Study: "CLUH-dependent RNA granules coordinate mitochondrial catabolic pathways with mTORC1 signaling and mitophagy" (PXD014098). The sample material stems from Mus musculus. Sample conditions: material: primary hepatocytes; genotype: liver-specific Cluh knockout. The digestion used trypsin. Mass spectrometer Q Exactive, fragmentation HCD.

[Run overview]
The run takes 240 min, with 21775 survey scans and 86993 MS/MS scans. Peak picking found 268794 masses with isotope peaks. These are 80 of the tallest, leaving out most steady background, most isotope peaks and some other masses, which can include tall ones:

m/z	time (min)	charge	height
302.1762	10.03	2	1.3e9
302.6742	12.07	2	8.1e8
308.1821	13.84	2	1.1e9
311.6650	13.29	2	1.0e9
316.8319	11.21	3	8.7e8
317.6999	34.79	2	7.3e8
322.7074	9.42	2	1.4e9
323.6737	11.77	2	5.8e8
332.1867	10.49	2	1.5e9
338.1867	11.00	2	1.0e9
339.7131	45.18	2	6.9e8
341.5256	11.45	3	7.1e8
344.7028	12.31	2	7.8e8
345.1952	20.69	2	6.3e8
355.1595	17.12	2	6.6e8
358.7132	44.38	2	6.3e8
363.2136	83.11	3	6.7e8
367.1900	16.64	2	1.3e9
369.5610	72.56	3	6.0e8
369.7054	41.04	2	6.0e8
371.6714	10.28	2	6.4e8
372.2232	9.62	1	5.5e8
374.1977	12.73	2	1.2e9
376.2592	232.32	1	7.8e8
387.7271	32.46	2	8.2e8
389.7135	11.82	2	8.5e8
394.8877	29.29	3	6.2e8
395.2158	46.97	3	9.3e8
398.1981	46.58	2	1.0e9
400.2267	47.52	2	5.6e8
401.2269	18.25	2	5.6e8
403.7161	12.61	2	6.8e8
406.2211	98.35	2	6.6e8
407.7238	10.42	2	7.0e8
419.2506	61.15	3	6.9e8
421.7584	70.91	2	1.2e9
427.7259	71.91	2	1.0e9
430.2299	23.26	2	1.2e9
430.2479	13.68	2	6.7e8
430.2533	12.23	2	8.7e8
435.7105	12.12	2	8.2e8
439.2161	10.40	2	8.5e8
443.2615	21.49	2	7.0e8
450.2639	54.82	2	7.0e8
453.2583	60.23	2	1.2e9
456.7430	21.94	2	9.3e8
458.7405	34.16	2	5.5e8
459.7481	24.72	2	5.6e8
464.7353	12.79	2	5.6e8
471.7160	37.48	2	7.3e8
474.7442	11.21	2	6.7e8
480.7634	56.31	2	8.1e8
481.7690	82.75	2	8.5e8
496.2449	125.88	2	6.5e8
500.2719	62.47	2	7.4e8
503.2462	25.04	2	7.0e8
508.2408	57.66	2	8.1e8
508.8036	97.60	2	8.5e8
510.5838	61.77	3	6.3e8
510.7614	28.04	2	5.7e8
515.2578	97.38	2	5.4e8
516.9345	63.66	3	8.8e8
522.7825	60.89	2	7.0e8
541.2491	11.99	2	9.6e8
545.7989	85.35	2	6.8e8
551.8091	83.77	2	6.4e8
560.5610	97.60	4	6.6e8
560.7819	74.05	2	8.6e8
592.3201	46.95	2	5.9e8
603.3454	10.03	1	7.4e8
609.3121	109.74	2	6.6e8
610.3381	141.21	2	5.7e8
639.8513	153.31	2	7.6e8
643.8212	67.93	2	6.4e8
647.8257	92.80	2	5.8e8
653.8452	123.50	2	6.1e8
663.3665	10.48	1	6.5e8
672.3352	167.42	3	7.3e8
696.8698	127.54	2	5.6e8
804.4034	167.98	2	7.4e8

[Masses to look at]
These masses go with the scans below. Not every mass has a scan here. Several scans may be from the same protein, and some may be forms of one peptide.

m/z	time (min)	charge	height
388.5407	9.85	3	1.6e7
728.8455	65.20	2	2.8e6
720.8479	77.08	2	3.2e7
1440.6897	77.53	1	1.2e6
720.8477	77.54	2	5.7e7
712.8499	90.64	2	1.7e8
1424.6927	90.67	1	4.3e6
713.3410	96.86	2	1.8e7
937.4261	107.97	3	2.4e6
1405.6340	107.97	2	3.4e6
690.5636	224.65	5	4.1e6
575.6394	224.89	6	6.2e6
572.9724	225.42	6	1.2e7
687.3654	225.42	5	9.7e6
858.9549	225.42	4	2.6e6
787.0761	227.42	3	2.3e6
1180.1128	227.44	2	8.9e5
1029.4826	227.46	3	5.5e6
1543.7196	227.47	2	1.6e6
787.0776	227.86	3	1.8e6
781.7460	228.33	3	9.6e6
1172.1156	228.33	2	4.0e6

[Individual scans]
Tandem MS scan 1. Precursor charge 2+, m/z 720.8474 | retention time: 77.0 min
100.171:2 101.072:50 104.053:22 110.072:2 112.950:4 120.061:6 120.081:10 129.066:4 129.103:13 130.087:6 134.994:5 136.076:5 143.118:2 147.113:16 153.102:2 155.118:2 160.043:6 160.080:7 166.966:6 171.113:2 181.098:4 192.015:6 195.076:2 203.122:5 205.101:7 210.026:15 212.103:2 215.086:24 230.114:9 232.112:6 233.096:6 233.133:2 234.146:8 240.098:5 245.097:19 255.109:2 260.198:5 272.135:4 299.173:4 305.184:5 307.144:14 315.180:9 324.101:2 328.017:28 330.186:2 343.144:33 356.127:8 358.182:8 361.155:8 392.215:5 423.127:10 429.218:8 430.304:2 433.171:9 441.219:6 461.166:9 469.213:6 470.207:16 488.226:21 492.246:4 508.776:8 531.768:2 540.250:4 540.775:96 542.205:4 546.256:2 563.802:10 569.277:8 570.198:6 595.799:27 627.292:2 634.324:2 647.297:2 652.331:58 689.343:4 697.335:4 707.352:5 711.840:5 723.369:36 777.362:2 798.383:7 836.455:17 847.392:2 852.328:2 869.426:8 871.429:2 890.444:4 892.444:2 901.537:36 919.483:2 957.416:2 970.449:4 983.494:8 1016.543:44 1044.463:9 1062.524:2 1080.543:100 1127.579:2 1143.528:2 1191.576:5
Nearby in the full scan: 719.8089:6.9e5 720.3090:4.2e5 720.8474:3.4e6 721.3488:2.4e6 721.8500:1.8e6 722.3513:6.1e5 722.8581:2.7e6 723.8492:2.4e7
Plausible peptides:
* MTQPM(ox)IAPYSASK, confident, 99%
Source protein: 11-beta-hydroxysteroid dehydrogenase 1 (Hsd11b1, P50172)
Peak assignments: {"imm(Q)": 101.07, "imm(M)": 104.05, "y1-H2O": 129.10, "y1-NH3": 130.09, "imm(Y)": 136.08, "y1": 147.11, "a2": 205.10, "int TQ-H2O": 212.10, "b2-H2O": 215.09, "int TQ": 230.11, "b2": 233.10, "y2": 234.15, "int PM(ox)": 245.10, "y3": 305.18, "b3-H2O": 343.14, "int PM(ox)I": 358.18, "b3": 361.16, "y4": 392.22, "int PM(ox)IA": 429.22, "y9²⁺": 492.25, "y10-CH4SO²⁺": 508.78, "y10-H2O²⁺": 531.77, "y10²⁺": 540.78, "y11-H2O²⁺": 595.80, "y6-H2O": 634.32, "y6": 652.33, "precursor-H2O²⁺": 711.84, "y7": 723.37, "y8": 836.46, "y9": 983.49, "y10-CH4SO": 1016.54, "y10-H2O": 1062.52, "y10": 1080.54, "y11-NH3": 1191.58}

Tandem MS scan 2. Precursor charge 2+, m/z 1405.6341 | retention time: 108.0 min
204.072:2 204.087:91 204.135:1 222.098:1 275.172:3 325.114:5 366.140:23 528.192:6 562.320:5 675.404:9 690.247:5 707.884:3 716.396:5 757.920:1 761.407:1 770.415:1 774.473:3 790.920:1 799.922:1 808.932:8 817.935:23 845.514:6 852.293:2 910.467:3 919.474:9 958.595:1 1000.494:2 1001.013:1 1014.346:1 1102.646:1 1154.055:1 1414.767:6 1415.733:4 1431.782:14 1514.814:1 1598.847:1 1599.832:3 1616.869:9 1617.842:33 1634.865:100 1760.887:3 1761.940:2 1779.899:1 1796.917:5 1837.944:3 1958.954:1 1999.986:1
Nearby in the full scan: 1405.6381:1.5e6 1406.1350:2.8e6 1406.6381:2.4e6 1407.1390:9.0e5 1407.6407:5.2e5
Plausible peptides:
* QSN(HexNAc2Hex6)GSIAVISSLAGK, probable, 90%
Source protein: 11-beta-hydroxysteroid dehydrogenase 1 (Hsd11b1, P50172)
Peak assignments: {"HexNAc": 204.09, "y2": 204.14, "y3": 275.17, "HexHexNAc": 366.14, "Hex2HexNAc": 528.19, "y6": 562.32, "y7": 675.40, "Y0²⁺": 716.40, "y8": 774.47, "Y1²⁺": 817.94, "y9": 845.51, "Y2²⁺": 919.47, "y10": 958.60, "Y3²⁺": 1000.49, "y12": 1102.65, "Y0": 1431.78, "Y1": 1634.87, "Y2": 1837.94, "Y3": 1999.99}

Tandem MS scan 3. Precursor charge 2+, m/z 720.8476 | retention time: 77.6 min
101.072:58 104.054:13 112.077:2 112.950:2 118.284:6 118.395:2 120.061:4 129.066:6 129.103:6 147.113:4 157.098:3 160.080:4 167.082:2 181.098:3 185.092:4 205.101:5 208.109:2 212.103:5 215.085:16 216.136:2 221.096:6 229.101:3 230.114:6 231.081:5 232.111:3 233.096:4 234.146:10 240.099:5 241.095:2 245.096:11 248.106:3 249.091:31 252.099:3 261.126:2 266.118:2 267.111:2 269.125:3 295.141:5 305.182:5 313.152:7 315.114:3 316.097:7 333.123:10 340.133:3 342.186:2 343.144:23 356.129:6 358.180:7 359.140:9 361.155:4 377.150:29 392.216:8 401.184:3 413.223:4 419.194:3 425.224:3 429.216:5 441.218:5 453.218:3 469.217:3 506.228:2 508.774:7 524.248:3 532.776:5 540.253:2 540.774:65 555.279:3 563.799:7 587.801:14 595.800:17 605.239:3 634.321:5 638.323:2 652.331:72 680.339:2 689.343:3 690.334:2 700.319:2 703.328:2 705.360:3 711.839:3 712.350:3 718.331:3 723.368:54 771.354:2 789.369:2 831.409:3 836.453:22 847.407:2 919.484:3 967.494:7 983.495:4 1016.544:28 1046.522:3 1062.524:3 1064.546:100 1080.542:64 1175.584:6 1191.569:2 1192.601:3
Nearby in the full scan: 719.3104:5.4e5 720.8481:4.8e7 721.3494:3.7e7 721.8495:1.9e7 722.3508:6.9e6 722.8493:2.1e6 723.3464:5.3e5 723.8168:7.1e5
The same precursor as scan 1. A modification may sit on another residue here, which would move the fragments between the two sites. Shared peaks include scan 1's y1, y2, y3, y4, y6, y7 and y8.
Plausible peptides:
* M(ox)TQPMIAPYSASK, probable, 90%
* MTQPM(ox)IAPYSASK, unlikely, 10%
Too few site-determining ions to place the modification firmly.
Source protein: 11-beta-hydroxysteroid dehydrogenase 1 (Hsd11b1, P50172)
Peak assignments, taking the likeliest candidate: {"imm(Q)": 101.07, "imm(M)": 104.05, "y1-H2O": 129.10, "y1": 147.11, "b2-CH4SO": 185.09, "int TQ-H2O": 212.10, "y2-H2O": 216.14, "a2": 221.10, "int PM": 229.10, "int TQ": 230.11, "b2-H2O": 231.08, "y2": 234.15, "b2": 249.09, "int PY": 261.13, "y3": 305.18, "b3-CH4SO": 313.15, "int PMI": 342.19, "b3-H2O": 359.14, "b3": 377.15, "y4": 392.22, "int PMIA": 413.22, "int APYS": 419.19, "int PYSAS": 506.23, "y10²⁺": 532.78, "y5": 555.28, "y11-H2O²⁺": 587.80, "b5": 605.24, "y6-H2O": 634.32, "y12-H2O²⁺": 638.32, "y6": 652.33, "a6": 690.33, "b6-H2O": 700.32, "y7-H2O": 705.36, "precursor-H2O²⁺": 711.84, "b6": 718.33, "y7": 723.37, "b7-H2O": 771.35, "b7": 789.37, "y8": 836.45, "y9": 967.49, "y10": 1064.55, "y11-NH3": 1175.58, "y11": 1192.60}

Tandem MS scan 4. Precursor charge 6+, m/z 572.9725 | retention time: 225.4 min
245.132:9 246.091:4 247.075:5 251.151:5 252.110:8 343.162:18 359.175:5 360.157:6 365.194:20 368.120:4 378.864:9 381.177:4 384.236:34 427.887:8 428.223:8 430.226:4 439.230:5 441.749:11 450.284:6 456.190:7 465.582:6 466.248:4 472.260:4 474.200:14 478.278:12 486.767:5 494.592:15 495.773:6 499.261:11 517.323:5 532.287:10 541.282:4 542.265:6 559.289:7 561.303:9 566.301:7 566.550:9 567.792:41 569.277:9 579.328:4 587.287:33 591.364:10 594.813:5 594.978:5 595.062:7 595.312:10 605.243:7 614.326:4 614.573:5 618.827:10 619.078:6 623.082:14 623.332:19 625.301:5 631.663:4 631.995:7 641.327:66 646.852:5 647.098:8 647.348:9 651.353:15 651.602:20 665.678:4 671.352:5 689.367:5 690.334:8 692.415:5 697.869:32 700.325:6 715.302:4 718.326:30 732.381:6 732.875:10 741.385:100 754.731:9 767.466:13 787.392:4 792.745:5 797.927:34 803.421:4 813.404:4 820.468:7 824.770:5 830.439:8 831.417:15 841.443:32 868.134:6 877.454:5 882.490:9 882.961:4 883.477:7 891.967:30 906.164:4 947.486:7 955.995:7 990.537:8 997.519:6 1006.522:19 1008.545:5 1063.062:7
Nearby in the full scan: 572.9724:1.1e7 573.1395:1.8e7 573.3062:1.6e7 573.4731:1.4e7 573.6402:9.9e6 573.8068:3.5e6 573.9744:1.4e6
Plausible peptides:
* LMGGLDMLILNHITQTSLSLFHDDIHSVRR, confident, 99%
Source protein: 11-beta-hydroxysteroid dehydrogenase 1 (Hsd11b1, P50172)
Peak assignments: {"b2": 245.13, "int MGG": 246.09, "int DM": 247.08, "int HI": 251.15, "int NH": 252.11, "int GGLD": 343.16, "b4": 359.18, "int LDM": 360.16, "int LNH": 365.19, "int HDD": 368.12, "y9³⁺": 378.86, "y6²⁺": 384.24, "y10³⁺": 427.89, "y10³⁺ M+1": 428.22, "y7²⁺": 441.75, "y11³⁺": 465.58, "b5": 472.26, "int ILNH": 478.28, "y12³⁺": 494.59, "y8²⁺": 499.26, "y4": 517.32, "y13³⁺": 532.29, "a6": 559.29, "y14³⁺": 561.30, "y9²⁺": 567.79, "b6-H2O": 569.28, "b6": 587.29, "y15³⁺": 594.98, "y15³⁺ M+1": 595.31, "y10²⁺": 641.33, "y17³⁺": 671.35, "a7": 690.33, "y11²⁺": 697.87, "b7": 718.33, "y12-H2O²⁺": 732.38, "y12-NH3²⁺": 732.88, "y12²⁺": 741.39, "y19³⁺": 754.73, "y6": 767.47, "y20³⁺": 792.75, "y13²⁺": 797.93, "a8": 803.42, "b8-H2O": 813.40, "y21³⁺": 830.44, "b8": 831.42, "y14²⁺": 841.44, "y22³⁺": 868.13, "y7": 882.49, "y15-H2O²⁺": 882.96, "y15²⁺": 891.97, "y16-NH3²⁺": 947.49, "y16²⁺": 956.00, "y8": 997.52, "y17²⁺": 1006.52, "y18²⁺": 1063.06}

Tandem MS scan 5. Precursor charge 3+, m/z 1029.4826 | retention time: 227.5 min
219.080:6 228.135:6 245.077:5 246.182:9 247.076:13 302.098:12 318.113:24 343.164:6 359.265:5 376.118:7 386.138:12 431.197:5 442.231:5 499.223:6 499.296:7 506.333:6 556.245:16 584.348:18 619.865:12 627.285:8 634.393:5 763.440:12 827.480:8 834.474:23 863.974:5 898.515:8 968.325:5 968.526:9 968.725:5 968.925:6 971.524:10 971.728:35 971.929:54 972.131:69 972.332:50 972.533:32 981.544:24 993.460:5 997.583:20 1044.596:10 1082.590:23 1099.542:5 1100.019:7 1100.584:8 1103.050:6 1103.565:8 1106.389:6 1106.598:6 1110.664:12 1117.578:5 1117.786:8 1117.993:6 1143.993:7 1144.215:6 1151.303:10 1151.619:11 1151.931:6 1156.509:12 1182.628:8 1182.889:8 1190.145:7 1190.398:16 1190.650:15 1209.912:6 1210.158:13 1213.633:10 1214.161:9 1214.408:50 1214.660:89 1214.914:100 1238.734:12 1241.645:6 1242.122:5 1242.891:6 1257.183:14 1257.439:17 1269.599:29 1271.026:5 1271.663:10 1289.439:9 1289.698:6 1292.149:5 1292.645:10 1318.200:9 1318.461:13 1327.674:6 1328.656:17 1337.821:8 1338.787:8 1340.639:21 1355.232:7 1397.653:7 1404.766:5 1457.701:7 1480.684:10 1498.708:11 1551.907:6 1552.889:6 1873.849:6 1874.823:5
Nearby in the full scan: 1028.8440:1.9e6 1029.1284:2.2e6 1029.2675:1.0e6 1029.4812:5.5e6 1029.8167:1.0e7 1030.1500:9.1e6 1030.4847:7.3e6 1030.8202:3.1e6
Plausible peptides:
* C(pyrocam)LELGAASAHYIAGTMEDMTFAEQFIVK, likely, 70%
Source protein: 11-beta-hydroxysteroid dehydrogenase 1 (Hsd11b1, P50172), if the peptide is right
Peak assignments: {"y2": 246.18, "y3": 359.27, "int MED": 376.12, "b3": 386.14, "b4": 499.22, "y4": 506.33, "b5": 556.25, "b6": 627.29, "y5": 634.39, "y6": 763.44, "y7": 834.47, "y8": 981.54, "y9": 1082.59, "b21-H2O²⁺": 1117.99, "b11": 1156.51, "y10": 1213.63, "b12": 1269.60, "y11": 1328.66, "b13": 1340.64, "b14": 1397.65, "y12": 1457.70, "b15-H2O": 1480.68, "b15": 1498.71}

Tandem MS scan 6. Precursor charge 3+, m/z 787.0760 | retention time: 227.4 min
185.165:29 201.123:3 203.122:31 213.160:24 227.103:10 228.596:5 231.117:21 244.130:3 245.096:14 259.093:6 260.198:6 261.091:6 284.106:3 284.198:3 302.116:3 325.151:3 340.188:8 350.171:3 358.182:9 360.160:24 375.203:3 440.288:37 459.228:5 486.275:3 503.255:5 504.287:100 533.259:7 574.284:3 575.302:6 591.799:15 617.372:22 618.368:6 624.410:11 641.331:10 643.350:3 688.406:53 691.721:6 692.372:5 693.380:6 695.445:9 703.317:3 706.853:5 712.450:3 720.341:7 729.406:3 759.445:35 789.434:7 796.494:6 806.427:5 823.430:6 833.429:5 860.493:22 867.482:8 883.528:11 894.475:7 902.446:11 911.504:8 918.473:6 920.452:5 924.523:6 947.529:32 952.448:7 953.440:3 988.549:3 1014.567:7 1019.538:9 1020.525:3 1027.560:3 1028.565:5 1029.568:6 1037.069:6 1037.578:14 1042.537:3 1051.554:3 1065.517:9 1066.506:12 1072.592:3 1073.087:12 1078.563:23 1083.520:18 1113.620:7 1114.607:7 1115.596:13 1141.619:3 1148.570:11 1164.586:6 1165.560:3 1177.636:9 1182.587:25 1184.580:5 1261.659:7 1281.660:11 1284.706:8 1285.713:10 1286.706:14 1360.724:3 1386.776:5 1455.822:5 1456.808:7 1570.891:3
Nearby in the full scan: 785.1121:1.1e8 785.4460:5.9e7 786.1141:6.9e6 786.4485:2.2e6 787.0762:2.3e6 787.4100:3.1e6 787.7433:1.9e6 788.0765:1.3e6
Plausible peptides:
* VMEVNFLSYVVMSTAALPM(ox)LK, confident, 99%
Source protein: 11-beta-hydroxysteroid dehydrogenase 1 (Hsd11b1, P50172)
Peak assignments: {"int LS": 201.12, "a2": 203.12, "b2": 231.12, "y4-NH3²⁺": 244.13, "int PM(ox)": 245.10, "y2": 260.20, "int ME": 261.09, "int SYV": 350.17, "int LPM(ox)": 358.18, "b3": 360.16, "int NFL": 375.20, "y4-CH4SO": 440.29, "b4": 459.23, "y4-H2O": 486.28, "y4": 504.29, "y5": 617.37, "y6-CH4SO": 624.41, "y6": 688.41, "y7-CH4SO": 695.45, "b6-NH3": 703.32, "b6": 720.34, "y7": 759.45, "y8-CH4SO": 796.49, "b7": 833.43, "y8": 860.49, "y9-CH4SO": 883.53, "b8-H2O": 902.45, "b8": 920.45, "y9": 947.53, "y10-CH4SO": 1014.57, "b9-H2O": 1065.52, "y10": 1078.56, "b9": 1083.52, "b10-H2O": 1164.59, "b10-NH3": 1165.56, "y11": 1177.64, "b10": 1182.59, "b11": 1281.66}

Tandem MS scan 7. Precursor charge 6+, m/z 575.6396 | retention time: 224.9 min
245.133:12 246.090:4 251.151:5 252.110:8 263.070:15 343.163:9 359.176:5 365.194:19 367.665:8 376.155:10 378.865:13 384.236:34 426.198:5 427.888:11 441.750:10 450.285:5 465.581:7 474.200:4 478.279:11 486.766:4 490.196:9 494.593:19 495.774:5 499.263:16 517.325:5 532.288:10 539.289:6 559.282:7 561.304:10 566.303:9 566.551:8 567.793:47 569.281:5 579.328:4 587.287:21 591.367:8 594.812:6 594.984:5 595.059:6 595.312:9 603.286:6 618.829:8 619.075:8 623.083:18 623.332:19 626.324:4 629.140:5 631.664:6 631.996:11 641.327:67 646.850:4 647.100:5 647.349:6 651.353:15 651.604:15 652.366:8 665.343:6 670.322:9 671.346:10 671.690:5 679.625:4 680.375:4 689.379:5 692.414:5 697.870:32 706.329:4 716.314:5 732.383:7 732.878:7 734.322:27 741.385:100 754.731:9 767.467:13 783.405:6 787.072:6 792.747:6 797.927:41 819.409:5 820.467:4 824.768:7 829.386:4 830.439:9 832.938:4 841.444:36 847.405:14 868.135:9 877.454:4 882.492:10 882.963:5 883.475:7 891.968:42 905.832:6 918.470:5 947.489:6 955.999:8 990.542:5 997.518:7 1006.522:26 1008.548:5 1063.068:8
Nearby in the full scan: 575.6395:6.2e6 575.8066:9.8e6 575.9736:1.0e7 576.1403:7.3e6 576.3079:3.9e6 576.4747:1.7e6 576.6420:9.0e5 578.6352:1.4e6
Against scan 4, this peptide measures about 16.00 Da heavier. The peaks in common include that scan's y16²⁺, y17²⁺, y17³⁺, y18²⁺, y19³⁺, y20³⁺, y21³⁺ and y22³⁺. Shifted by that mass: scan 4's b7 to 734.32, b8 to 847.41.
Plausible peptides:
* LMGGLDM(ox)LILNHITQTSLSLFHDDIHSVRR, confident, 98%
Source protein: 11-beta-hydroxysteroid dehydrogenase 1 (Hsd11b1, P50172)
Peak assignments: {"b2": 245.13, "int MGG": 246.09, "int HI": 251.15, "int NH": 252.11, "int DM(ox)": 263.07, "int GGLD": 343.16, "b4": 359.18, "int LNH": 365.19, "int LDM(ox)": 376.16, "y9³⁺": 378.87, "y6²⁺": 384.24, "y10³⁺": 427.89, "y7²⁺": 441.75, "y11³⁺": 465.58, "int ILNH": 478.28, "y12³⁺": 494.59, "y8²⁺": 499.26, "y4": 517.33, "y13³⁺": 532.29, "y9-NH3²⁺": 559.28, "y14³⁺": 561.30, "y9²⁺": 567.79, "b6-H2O": 569.28, "b6": 587.29, "y15³⁺": 594.98, "y10²⁺": 641.33, "b7-CH4SO": 670.32, "y17³⁺": 671.35, "y11²⁺": 697.87, "a7": 706.33, "b7-H2O": 716.31, "y12-H2O²⁺": 732.38, "y12-NH3²⁺": 732.88, "b7": 734.32, "y12²⁺": 741.39, "y19³⁺": 754.73, "y6": 767.47, "b8-CH4SO": 783.41, "y20³⁺": 792.75, "y13²⁺": 797.93, "a8": 819.41, "y21³⁺": 830.44, "y14-NH3²⁺": 832.94, "y14²⁺": 841.44, "b8": 847.41, "y22³⁺": 868.14, "y7": 882.49, "y15-H2O²⁺": 882.96, "y15²⁺": 891.97, "y23³⁺": 905.83, "y16-NH3²⁺": 947.49, "y16²⁺": 956.00, "y8": 997.52, "y17²⁺": 1006.52, "y18²⁺": 1063.07}

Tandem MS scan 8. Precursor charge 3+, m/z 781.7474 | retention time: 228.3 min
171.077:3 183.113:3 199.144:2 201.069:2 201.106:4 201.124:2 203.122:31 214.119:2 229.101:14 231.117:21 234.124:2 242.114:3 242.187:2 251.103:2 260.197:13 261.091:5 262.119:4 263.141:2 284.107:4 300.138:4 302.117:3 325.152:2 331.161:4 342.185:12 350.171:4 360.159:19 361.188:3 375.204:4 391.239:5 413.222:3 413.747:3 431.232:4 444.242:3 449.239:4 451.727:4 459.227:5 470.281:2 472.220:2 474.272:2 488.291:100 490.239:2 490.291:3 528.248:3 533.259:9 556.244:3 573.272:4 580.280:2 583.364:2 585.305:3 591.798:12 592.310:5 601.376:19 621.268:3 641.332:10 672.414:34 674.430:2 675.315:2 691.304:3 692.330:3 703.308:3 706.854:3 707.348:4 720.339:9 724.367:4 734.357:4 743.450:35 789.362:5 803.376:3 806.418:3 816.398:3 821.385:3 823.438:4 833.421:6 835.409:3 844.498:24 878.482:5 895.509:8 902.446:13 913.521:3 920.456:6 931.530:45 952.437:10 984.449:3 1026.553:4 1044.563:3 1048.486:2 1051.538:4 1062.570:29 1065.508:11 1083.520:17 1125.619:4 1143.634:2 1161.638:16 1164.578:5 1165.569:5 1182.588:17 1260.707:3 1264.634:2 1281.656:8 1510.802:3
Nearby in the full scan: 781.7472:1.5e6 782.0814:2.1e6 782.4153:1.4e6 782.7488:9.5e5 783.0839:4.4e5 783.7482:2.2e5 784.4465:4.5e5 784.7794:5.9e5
Compared with scan 6, the neutral mass is about 15.99 Da lighter. Shared peaks include scan 6's b4, b6, b7, b8, b9, b10, b11 and y2. Shifted by that mass: scan 6's y4 to 488.29, y5 to 601.38, y6 to 672.41, y7 to 743.45, y8 to 844.50.
Plausible peptides:
* VMEVNFLSYVVMSTAALPMLK, confident, 99%
Source protein: 11-beta-hydroxysteroid dehydrogenase 1 (Hsd11b1, P50172)
Peak assignments: {"int LS-H2O": 183.11, "int VV": 199.14, "int PM-CO": 201.11, "int LS": 201.12, "a2": 203.12, "int VN": 214.12, "int PM": 229.10, "b2": 231.12, "int NF-CO": 234.12, "y2-H2O": 242.19, "int SY": 251.10, "y2": 260.20, "int ME": 261.09, "int NF": 262.12, "int YV": 263.14, "int STAA": 331.16, "int LPM": 342.19, "int SYV": 350.17, "b3": 360.16, "int VNF": 361.19, "int NFL": 375.20, "y3": 391.24, "int ALPM": 413.22, "y8-H2O²⁺": 413.75, "a4": 431.23, "int SYVV": 449.24, "b4": 459.23, "y4-H2O": 470.28, "int VNFL": 474.27, "y4": 488.29, "b5-NH3": 556.24, "b5": 573.27, "y5": 601.38, "y6": 672.41, "b6-NH3": 703.31, "b6": 720.34, "y7": 743.45, "b7-NH3": 816.40, "b7": 833.42, "y8": 844.50, "b8-H2O": 902.45, "y9-H2O": 913.52, "b8": 920.46, "y9": 931.53, "y10-H2O": 1044.56, "y10": 1062.57, "b9-H2O": 1065.51, "b9": 1083.52, "y11-H2O": 1143.63, "y11": 1161.64, "b10-H2O": 1164.58, "b10-NH3": 1165.57, "b10": 1182.59, "y12": 1260.71, "b11-NH3": 1264.63, "b11": 1281.66, "y14": 1510.80}

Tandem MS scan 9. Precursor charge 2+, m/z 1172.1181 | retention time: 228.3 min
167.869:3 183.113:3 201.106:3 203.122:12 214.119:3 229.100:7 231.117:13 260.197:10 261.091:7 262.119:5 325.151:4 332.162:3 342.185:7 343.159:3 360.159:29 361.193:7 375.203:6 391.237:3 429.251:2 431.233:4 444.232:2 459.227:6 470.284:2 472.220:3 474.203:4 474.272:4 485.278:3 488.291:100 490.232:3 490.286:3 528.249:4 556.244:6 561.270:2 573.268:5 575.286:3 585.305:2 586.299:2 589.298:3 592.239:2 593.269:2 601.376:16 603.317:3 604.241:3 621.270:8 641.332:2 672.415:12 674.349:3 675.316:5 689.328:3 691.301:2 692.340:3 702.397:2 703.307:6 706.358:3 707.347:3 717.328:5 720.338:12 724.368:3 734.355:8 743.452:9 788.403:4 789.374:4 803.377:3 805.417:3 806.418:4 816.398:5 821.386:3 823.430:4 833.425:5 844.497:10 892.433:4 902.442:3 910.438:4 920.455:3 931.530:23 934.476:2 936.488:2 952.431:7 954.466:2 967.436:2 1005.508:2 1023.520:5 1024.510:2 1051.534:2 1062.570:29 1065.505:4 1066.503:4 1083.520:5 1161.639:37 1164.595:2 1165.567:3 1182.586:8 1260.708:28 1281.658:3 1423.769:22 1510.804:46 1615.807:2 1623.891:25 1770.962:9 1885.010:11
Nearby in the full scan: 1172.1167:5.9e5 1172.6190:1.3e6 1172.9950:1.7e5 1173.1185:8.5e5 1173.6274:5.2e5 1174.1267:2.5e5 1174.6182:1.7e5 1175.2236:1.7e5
Same neutral mass as scan 8, in a different charge state and at about the same time. The peaks in common include that scan's y6, y7, y8, y9, y10, y11, y12 and y14.
Plausible peptides:
* VMEVNFLSYVVMSTAALPMLK, confident, 99%
Source protein: 11-beta-hydroxysteroid dehydrogenase 1 (Hsd11b1, P50172)
Peak assignments: {"int PM-CO": 201.11, "a2": 203.12, "int VN": 214.12, "int PM": 229.10, "b2": 231.12, "y2": 260.20, "int ME": 261.09, "int NF": 262.12, "a3": 332.16, "int LPM": 342.19, "b3": 360.16, "int NFL": 375.20, "y3": 391.24, "a4": 431.23, "b4": 459.23, "int MEVN": 474.20, "int VNFL": 474.27, "y4": 488.29, "int EVNF": 490.23, "b5-NH3": 556.24, "b5": 573.27, "y5": 601.38, "y6": 672.42, "a6": 692.34, "b6-NH3": 703.31, "b6": 720.34, "y7": 743.45, "b7-NH3": 816.40, "b7": 833.43, "y8": 844.50, "b8-H2O": 902.44, "b8": 920.46, "y9": 931.53, "y10": 1062.57, "b9-H2O": 1065.51, "b9-NH3": 1066.50, "b9": 1083.52, "y11": 1161.64, "b10-NH3": 1165.57, "b10": 1182.59, "y12": 1260.71, "b11": 1281.66, "y13": 1423.77, "y14": 1510.80, "y15": 1623.89, "y16": 1770.96, "y17": 1885.01}

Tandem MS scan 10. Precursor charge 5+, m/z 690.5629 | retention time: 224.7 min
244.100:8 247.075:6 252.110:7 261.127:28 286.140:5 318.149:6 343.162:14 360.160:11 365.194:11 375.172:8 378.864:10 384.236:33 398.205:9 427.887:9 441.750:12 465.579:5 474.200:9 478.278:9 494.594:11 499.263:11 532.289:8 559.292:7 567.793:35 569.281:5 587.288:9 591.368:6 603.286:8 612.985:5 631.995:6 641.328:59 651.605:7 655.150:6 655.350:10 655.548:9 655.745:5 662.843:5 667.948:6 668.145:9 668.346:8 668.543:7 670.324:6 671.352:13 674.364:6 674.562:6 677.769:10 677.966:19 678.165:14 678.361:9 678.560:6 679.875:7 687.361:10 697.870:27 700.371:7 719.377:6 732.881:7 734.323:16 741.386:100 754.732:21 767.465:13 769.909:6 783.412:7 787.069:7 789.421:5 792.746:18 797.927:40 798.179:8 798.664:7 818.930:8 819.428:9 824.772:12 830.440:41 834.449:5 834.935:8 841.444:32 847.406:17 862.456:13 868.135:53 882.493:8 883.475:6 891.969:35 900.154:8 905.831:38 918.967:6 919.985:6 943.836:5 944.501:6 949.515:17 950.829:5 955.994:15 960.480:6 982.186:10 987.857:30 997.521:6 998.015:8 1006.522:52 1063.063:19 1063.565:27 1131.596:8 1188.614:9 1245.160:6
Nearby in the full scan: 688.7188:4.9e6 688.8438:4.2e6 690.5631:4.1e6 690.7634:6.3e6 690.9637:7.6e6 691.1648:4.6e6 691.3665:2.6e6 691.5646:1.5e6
Same neutral mass as scan 7, at another charge and at about the same time. A modification may sit on another residue here, which would move the fragments between the two sites. Shared peaks include scan 7's y17²⁺, y17³⁺, y18²⁺, y19³⁺, y20³⁺, y21³⁺, y22³⁺ and y23³⁺.
Plausible peptides:
* LM(ox)GGLDMLILNHITQTSLSLFHDDIHSVRR, confident, 98%
Source protein: 11-beta-hydroxysteroid dehydrogenase 1 (Hsd11b1, P50172)
Peak assignments: {"int DM": 247.08, "int NH": 252.11, "b2": 261.13, "int GLD": 286.14, "b3": 318.15, "int GGLD": 343.16, "int LDM": 360.16, "int LNH": 365.19, "b4": 375.17, "y9³⁺": 378.86, "y6²⁺": 384.24, "y10³⁺": 427.89, "y7²⁺": 441.75, "y11³⁺": 465.58, "int ILNH": 478.28, "y12³⁺": 494.59, "y8²⁺": 499.26, "y13³⁺": 532.29, "y9²⁺": 567.79, "b6": 603.29, "y10²⁺": 641.33, "b12²⁺": 662.84, "y29⁵⁺": 667.95, "y29⁵⁺ M+1": 668.15, "y29⁵⁺ M+2": 668.35, "y29⁵⁺ M+3": 668.54, "b7-CH4SO": 670.32, "y17³⁺": 671.35, "precursor-CH4SO⁵⁺": 677.77, "precursor-CH4SO⁵⁺ M+1": 677.97, "precursor-CH4SO⁵⁺ M+2": 678.17, "precursor-CH4SO⁵⁺ M+3": 678.36, "y11²⁺": 697.87, "b7": 734.32, "y12²⁺": 741.39, "y19³⁺": 754.73, "y6": 767.47, "b14²⁺": 769.91, "b8-CH4SO": 783.41, "y13-NH3²⁺": 789.42, "y20³⁺": 792.75, "y13²⁺": 797.93, "y21³⁺": 830.44, "y14²⁺": 841.44, "b8": 847.41, "y22³⁺": 868.14, "y7": 882.49, "y15²⁺": 891.97, "y23³⁺": 905.83, "b17-H2O²⁺": 918.97, "y24³⁺": 949.52, "y16²⁺": 955.99, "y25³⁺": 987.86, "y8": 997.52, "y17-NH3²⁺": 998.02, "y17²⁺": 1006.52, "y18²⁺": 1063.06, "y28³⁺": 1063.57, "y19²⁺": 1131.60, "y20²⁺": 1188.61, "y21²⁺": 1245.16}

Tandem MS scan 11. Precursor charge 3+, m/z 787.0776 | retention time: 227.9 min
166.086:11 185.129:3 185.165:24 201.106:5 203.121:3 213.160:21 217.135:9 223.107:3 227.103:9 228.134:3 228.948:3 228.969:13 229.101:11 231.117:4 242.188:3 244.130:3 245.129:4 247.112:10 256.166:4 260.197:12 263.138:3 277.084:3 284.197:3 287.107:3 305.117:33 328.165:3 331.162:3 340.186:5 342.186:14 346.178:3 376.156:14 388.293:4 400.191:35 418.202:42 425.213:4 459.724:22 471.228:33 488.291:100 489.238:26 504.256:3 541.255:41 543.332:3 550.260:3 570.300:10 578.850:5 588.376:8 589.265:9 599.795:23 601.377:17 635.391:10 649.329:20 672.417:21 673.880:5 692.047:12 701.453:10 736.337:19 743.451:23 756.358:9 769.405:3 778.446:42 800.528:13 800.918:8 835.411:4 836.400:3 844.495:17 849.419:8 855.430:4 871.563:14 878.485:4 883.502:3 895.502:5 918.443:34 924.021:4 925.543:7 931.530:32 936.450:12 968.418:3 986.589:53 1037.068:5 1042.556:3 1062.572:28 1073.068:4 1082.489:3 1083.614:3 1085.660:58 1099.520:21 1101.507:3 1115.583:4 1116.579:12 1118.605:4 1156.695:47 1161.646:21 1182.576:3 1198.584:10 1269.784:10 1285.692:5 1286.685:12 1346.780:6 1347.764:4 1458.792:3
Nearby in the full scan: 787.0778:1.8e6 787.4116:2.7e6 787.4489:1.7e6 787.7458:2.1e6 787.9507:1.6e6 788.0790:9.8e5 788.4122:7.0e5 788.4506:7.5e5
Compared with scan 9, the neutral mass is about 15.99 Da heavier. The peaks in common include scan 9's y4, y5, y6, y7, y8, y9, y10 and y11. Moved by the same mass: that scan's b2 to 247.11, b3 to 376.16, b5 to 589.27, b6 to 736.34, b7 to 849.42.
Plausible peptides:
* VM(ox)EVNFLSYVVMSTAALPMLK, confident, 99%
Source protein: 11-beta-hydroxysteroid dehydrogenase 1 (Hsd11b1, P50172)
Peak assignments: {"b2-H2O": 229.10, "y2-H2O": 242.19, "int TAA": 244.13, "b2": 247.11, "int AAL": 256.17, "y2": 260.20, "int STAA": 331.16, "int LPM": 342.19, "b3": 376.16, "y4": 488.29, "b5": 589.27, "y5": 601.38, "y6": 672.42, "b6": 736.34, "y7": 743.45, "y8": 844.50, "b7": 849.42, "b8-H2O": 918.44, "y9": 931.53, "b8": 936.45, "y10": 1062.57, "b9-NH3": 1082.49, "b9": 1099.52, "y11": 1161.65, "b10": 1198.58}

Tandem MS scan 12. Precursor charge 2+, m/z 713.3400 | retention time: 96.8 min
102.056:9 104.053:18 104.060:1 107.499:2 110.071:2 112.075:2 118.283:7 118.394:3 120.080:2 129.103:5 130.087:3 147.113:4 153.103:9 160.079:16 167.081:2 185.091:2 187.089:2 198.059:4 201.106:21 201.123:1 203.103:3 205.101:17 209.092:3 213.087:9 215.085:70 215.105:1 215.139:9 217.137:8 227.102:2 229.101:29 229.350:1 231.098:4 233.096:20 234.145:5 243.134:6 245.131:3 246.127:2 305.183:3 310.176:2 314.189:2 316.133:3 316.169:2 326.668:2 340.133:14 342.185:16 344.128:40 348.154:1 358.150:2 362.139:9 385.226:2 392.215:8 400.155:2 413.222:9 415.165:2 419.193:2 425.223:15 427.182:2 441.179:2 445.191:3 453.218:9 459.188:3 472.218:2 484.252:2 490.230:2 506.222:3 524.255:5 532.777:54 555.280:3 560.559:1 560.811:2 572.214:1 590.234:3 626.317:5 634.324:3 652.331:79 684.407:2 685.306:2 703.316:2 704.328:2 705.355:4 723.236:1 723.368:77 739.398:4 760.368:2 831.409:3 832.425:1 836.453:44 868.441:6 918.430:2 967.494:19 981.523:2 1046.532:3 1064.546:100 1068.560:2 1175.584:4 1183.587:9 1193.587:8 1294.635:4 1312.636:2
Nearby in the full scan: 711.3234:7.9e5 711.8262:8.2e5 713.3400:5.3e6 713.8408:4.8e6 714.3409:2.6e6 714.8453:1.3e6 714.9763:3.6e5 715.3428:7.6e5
Relative to scan 1, the neutral mass is about 15.01 Da lighter. Shared peaks include scan 1's b2, y1, y2, y3, y4, y6, y7 and y8.
Plausible peptides:
* MTQ(deam)PMIAPYSASK, confident, 99%
Source protein: 11-beta-hydroxysteroid dehydrogenase 1 (Hsd11b1, P50172)
Peak assignments: {"imm(M)": 104.05, "y1-H2O": 129.10, "y1-NH3": 130.09, "y1": 147.11, "int PM-CO": 201.11, "int TQ(deam)-CO": 203.10, "a2": 205.10, "int TQ(deam)-H2O": 213.09, "b2-H2O": 215.09, "int MI-CO": 217.14, "int Q(deam)P": 227.10, "int PM": 229.10, "int TQ(deam)": 231.10, "b2": 233.10, "y2": 234.15, "int MI": 245.13, "y3": 305.18, "int MIA": 316.17, "y6²⁺": 326.67, "int PMI": 342.19, "b3-H2O": 344.13, "int PYS": 348.15, "b3": 362.14, "y4": 392.22, "int PMIA": 413.22, "int APYS": 419.19, "b4-H2O": 441.18, "b4": 459.19, "y9²⁺": 484.25, "int PYSAS": 506.22, "y10²⁺": 532.78, "y5": 555.28, "b5": 590.23, "y6-H2O": 634.32, "y6": 652.33, "b6-H2O": 685.31, "b6": 703.32, "y7-H2O": 705.36, "y7": 723.37, "y8": 836.45, "y9": 967.49, "y10-H2O": 1046.53, "y10": 1064.55, "y11-H2O": 1175.58, "y11": 1193.59, "y12": 1294.64}

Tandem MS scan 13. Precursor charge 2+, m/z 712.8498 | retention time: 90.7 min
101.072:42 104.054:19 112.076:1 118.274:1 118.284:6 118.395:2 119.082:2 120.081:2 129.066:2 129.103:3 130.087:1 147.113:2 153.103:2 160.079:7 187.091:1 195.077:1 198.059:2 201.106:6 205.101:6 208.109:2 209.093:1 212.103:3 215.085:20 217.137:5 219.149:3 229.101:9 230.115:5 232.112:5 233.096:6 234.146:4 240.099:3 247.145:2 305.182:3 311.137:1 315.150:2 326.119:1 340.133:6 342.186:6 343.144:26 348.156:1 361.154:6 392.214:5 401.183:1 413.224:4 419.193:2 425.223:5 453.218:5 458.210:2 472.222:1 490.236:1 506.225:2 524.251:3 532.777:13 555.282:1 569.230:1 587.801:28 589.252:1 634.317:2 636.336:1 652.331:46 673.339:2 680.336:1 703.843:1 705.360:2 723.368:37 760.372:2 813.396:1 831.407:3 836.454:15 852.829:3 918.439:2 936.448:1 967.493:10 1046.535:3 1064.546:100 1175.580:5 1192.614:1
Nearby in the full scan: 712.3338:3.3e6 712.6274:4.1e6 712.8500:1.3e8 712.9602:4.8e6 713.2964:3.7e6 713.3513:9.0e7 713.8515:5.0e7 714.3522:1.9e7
Compared with scan 12, the neutral mass is about 0.98 Da lighter. Recurring here: scan 12's y4, y5, y6, y7, y8, y9, y10 and y10²⁺. Shifted by that mass: scan 12's b3 to 361.15, b4 to 458.21, b5 to 589.25, y11 to 1192.61.
Plausible peptides:
* MTQPMIAPYSASK, confident, 99%
Source protein: 11-beta-hydroxysteroid dehydrogenase 1 (Hsd11b1, P50172)
Peak assignments: {"imm(Q)": 101.07, "imm(M)": 104.05, "y1-H2O": 129.10, "y1-NH3": 130.09, "y1": 147.11, "int PM-CO": 201.11, "a2": 205.10, "int TQ-H2O": 212.10, "b2-H2O": 215.09, "int PM": 229.10, "int TQ": 230.12, "b2": 233.10, "y2": 234.15, "y3": 305.18, "int PMI": 342.19, "b3-H2O": 343.14, "int PYS": 348.16, "b3": 361.15, "y4": 392.21, "int PMIA": 413.22, "int APYS": 419.19, "b4": 458.21, "int PYSAS": 506.23, "y10²⁺": 532.78, "y5": 555.28, "y11-H2O²⁺": 587.80, "b5": 589.25, "y6-H2O": 634.32, "y6": 652.33, "int PMIAPY": 673.34, "precursor-H2O²⁺": 703.84, "y7-H2O": 705.36, "y7": 723.37, "y8": 836.45, "y9": 967.49, "y10-H2O": 1046.54, "y10": 1064.55, "y11-NH3": 1175.58, "y11": 1192.61}

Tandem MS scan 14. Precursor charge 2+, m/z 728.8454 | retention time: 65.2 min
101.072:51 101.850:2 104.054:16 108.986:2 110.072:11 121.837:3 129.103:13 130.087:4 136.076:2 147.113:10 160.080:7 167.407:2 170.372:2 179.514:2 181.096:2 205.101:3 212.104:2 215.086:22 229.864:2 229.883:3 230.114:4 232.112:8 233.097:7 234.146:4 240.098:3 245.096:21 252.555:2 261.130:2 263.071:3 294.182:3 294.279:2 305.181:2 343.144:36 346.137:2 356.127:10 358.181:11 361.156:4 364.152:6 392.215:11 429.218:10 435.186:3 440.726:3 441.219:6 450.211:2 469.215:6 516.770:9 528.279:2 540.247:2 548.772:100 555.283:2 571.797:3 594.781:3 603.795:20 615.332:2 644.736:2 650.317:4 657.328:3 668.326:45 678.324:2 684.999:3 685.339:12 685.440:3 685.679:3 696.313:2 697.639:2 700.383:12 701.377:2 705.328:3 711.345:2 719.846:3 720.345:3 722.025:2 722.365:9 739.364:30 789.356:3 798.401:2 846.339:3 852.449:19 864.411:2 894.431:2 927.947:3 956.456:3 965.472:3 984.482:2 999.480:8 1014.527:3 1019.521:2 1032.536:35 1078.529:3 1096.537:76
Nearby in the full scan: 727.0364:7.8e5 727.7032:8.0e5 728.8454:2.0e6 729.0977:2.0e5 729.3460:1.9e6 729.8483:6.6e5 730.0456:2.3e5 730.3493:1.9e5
Against scan 3, this peptide measures about 16.00 Da heavier. Recurring here: scan 3's y1, y2, y3, y4 and y5. Moved by the same mass: scan 3's y6 to 668.33, y7 to 739.36, y8 to 852.45.
Plausible peptides:
* MTQPM(ox)IAP(ox)YSASK, probable, 90%
Source protein: 11-beta-hydroxysteroid dehydrogenase 1 (Hsd11b1, P50172)
Peak assignments: {"imm(Q)": 101.07, "imm(M)": 104.05, "y1-H2O": 129.10, "y1-NH3": 130.09, "imm(Y)": 136.08, "y1": 147.11, "a2": 205.10, "int TQ-H2O": 212.10, "b2-H2O": 215.09, "int TQ": 230.11, "b2": 233.10, "y2": 234.15, "int PM(ox)": 245.10, "int M(ox)I": 261.13, "y3": 305.18, "b3-H2O": 343.14, "int PM(ox)I": 358.18, "b3": 361.16, "int P(ox)YS": 364.15, "y4": 392.22, "int PM(ox)IA": 429.22, "int AP(ox)YS": 435.19, "y10-CH4SO²⁺": 516.77, "y10²⁺": 548.77, "y5": 555.28, "y11-H2O²⁺": 603.80, "y6-H2O": 650.32, "y6": 668.33, "int PM(ox)IAP(ox)Y": 705.33, "precursor-H2O²⁺": 719.85, "precursor-H2O²⁺ M+1": 720.35, "y7": 739.36, "y8": 852.45, "y9": 999.48, "y10-CH4SO": 1032.54, "y10-H2O": 1078.53, "y10": 1096.54}

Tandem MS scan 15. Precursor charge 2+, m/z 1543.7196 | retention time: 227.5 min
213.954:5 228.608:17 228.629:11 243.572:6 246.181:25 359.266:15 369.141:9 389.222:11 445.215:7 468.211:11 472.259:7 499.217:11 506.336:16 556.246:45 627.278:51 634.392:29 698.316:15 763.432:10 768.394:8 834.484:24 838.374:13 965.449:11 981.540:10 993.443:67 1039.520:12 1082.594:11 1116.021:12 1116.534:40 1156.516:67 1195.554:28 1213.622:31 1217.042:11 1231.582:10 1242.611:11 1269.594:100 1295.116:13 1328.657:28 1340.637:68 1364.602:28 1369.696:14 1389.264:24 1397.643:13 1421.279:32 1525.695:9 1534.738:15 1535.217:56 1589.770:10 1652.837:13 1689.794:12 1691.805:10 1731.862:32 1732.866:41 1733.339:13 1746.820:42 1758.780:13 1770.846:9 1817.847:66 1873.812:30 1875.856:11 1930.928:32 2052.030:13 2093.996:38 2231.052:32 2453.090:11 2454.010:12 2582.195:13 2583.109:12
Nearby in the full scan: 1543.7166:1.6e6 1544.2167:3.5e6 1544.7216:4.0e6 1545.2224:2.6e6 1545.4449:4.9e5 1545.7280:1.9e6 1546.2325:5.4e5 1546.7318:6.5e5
Plausible peptides:
* C(pyrocam)LELGAASAHYIAGTMEDMTFAEQFIVK, likely, 70%
Source protein: 11-beta-hydroxysteroid dehydrogenase 1 (Hsd11b1, P50172), if the peptide is right
Peak assignments: {"y2": 246.18, "y3": 359.27, "int QFI": 389.22, "b4": 499.22, "y4": 506.34, "b5": 556.25, "b6": 627.28, "y5": 634.39, "b7": 698.32, "y6": 763.43, "y7": 834.48, "b9-H2O": 838.37, "a10": 965.45, "y8": 981.54, "b10": 993.44, "y9": 1082.59, "y19²⁺": 1116.02, "b11": 1156.52, "y10": 1213.62, "b12": 1269.59, "y11": 1328.66, "b13": 1340.64, "b25²⁺": 1364.60, "b14": 1397.64, "precursor-H2O²⁺": 1534.74, "precursor-NH3²⁺": 1535.22, "y14": 1689.79, "y15": 1746.82, "b17": 1758.78, "y16": 1817.85, "b18": 1873.81, "y17": 1930.93, "y18": 2094.00, "y19": 2231.05, "b23": 2453.09}

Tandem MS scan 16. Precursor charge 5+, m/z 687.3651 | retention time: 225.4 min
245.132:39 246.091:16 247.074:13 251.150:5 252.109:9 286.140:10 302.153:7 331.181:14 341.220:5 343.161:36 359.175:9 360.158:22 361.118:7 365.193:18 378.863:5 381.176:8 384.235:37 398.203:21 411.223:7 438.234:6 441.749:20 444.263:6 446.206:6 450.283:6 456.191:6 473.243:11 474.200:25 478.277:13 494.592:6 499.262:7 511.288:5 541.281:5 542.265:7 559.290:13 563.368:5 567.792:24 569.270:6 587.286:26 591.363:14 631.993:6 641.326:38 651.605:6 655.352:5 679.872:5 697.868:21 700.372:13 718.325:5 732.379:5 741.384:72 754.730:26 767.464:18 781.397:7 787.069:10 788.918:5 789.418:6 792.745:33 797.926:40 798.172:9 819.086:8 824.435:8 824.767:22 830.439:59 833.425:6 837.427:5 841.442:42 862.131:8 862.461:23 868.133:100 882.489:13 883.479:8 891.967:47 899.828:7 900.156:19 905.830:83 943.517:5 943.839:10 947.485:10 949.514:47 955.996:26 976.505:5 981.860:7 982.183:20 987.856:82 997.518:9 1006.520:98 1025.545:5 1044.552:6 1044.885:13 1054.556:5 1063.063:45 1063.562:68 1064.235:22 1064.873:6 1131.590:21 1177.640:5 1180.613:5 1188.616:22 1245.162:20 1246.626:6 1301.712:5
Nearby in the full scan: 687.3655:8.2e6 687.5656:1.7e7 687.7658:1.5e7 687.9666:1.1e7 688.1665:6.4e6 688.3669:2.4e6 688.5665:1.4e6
Same neutral mass as scan 4, at another charge and at about the same time. Shared peaks include that scan's y15²⁺, y16²⁺, y17²⁺, y18²⁺, y19³⁺, y20³⁺, y21³⁺ and y22³⁺.
Plausible peptides:
* LMGGLDMLILNHITQTSLSLFHDDIHSVRR, confident, 99%
Source protein: 11-beta-hydroxysteroid dehydrogenase 1 (Hsd11b1, P50172)
Peak assignments: {"b2": 245.13, "int MGG": 246.09, "int DM": 247.07, "int HI": 251.15, "int NH": 252.11, "int GLD": 286.14, "b3": 302.15, "a4": 331.18, "int ILN": 341.22, "int GGLD": 343.16, "b4": 359.18, "int LDM": 360.16, "int LNH": 365.19, "y9³⁺": 378.86, "y6²⁺": 384.24, "y7²⁺": 441.75, "int LDML": 473.24, "int ILNH": 478.28, "y12³⁺": 494.59, "y8²⁺": 499.26, "a6": 559.29, "y9²⁺": 567.79, "b6-H2O": 569.27, "b6": 587.29, "y10²⁺": 641.33, "y11²⁺": 697.87, "b7": 718.33, "y12-H2O²⁺": 732.38, "y12²⁺": 741.38, "y19³⁺": 754.73, "y6": 767.46, "y13-H2O²⁺": 788.92, "y13-NH3²⁺": 789.42, "y20³⁺": 792.75, "y13²⁺": 797.93, "y21³⁺": 830.44, "y14²⁺": 841.44, "y22³⁺": 868.13, "y7": 882.49, "y15²⁺": 891.97, "y23³⁺": 905.83, "y16-NH3²⁺": 947.49, "y24³⁺": 949.51, "y16²⁺": 956.00, "y25³⁺": 987.86, "y8": 997.52, "y17²⁺": 1006.52, "y26³⁺": 1025.55, "y27³⁺": 1044.55, "y27³⁺ M+1": 1044.89, "y18-NH3²⁺": 1054.56, "y18²⁺": 1063.06, "y28³⁺": 1063.56, "y19²⁺": 1131.59, "y20²⁺": 1188.62, "y21²⁺": 1245.16}

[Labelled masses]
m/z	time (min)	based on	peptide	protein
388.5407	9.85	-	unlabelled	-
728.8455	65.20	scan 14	MTQPM(ox)IAP(ox)YSASK	Hsd11b1
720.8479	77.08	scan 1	MTQPM(ox)IAPYSASK	Hsd11b1
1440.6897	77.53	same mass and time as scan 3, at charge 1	M(ox)TQPMIAPYSASK (site uncertain)	Hsd11b1
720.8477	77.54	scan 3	M(ox)TQPMIAPYSASK (site uncertain)	Hsd11b1
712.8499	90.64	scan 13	MTQPMIAPYSASK	Hsd11b1
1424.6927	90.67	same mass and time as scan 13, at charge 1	MTQPMIAPYSASK	Hsd11b1
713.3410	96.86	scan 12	MTQ(deam)PMIAPYSASK	Hsd11b1
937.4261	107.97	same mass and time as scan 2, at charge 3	QSN(HexNAc2Hex6)GSIAVISSLAGK	Hsd11b1
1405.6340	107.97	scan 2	QSN(HexNAc2Hex6)GSIAVISSLAGK	Hsd11b1
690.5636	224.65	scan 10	LM(ox)GGLDMLILNHITQTSLSLFHDDIHSVRR	Hsd11b1
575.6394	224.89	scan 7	LMGGLDM(ox)LILNHITQTSLSLFHDDIHSVRR	Hsd11b1
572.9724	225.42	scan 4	LMGGLDMLILNHITQTSLSLFHDDIHSVRR	Hsd11b1
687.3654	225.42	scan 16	LMGGLDMLILNHITQTSLSLFHDDIHSVRR	Hsd11b1
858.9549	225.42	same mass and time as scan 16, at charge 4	LMGGLDMLILNHITQTSLSLFHDDIHSVRR	Hsd11b1
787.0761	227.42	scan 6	VMEVNFLSYVVMSTAALPM(ox)LK	Hsd11b1
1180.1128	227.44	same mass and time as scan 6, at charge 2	VMEVNFLSYVVMSTAALPM(ox)LK	Hsd11b1
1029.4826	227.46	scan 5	C(pyrocam)LELGAASAHYIAGTMEDMTFAEQFIVK (uncertain)	Hsd11b1, if the peptide is right
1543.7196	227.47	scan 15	C(pyrocam)LELGAASAHYIAGTMEDMTFAEQFIVK (uncertain)	Hsd11b1, if the peptide is right
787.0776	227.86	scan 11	VM(ox)EVNFLSYVVMSTAALPMLK	Hsd11b1
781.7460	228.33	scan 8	VMEVNFLSYVVMSTAALPMLK	Hsd11b1
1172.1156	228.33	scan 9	VMEVNFLSYVVMSTAALPMLK	Hsd11b1

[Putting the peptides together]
- Scans 1, 2, 3, 4, 6, 7, 8, 9, 10, 11, 12, 13, 14 and 16: 4 peptides of 11-beta-hydroxysteroid dehydrogenase 1 (Hsd11b1, P50172). These scans cover residues 109-187 of its 292 residues. Scans 5 and 15 may belong here too.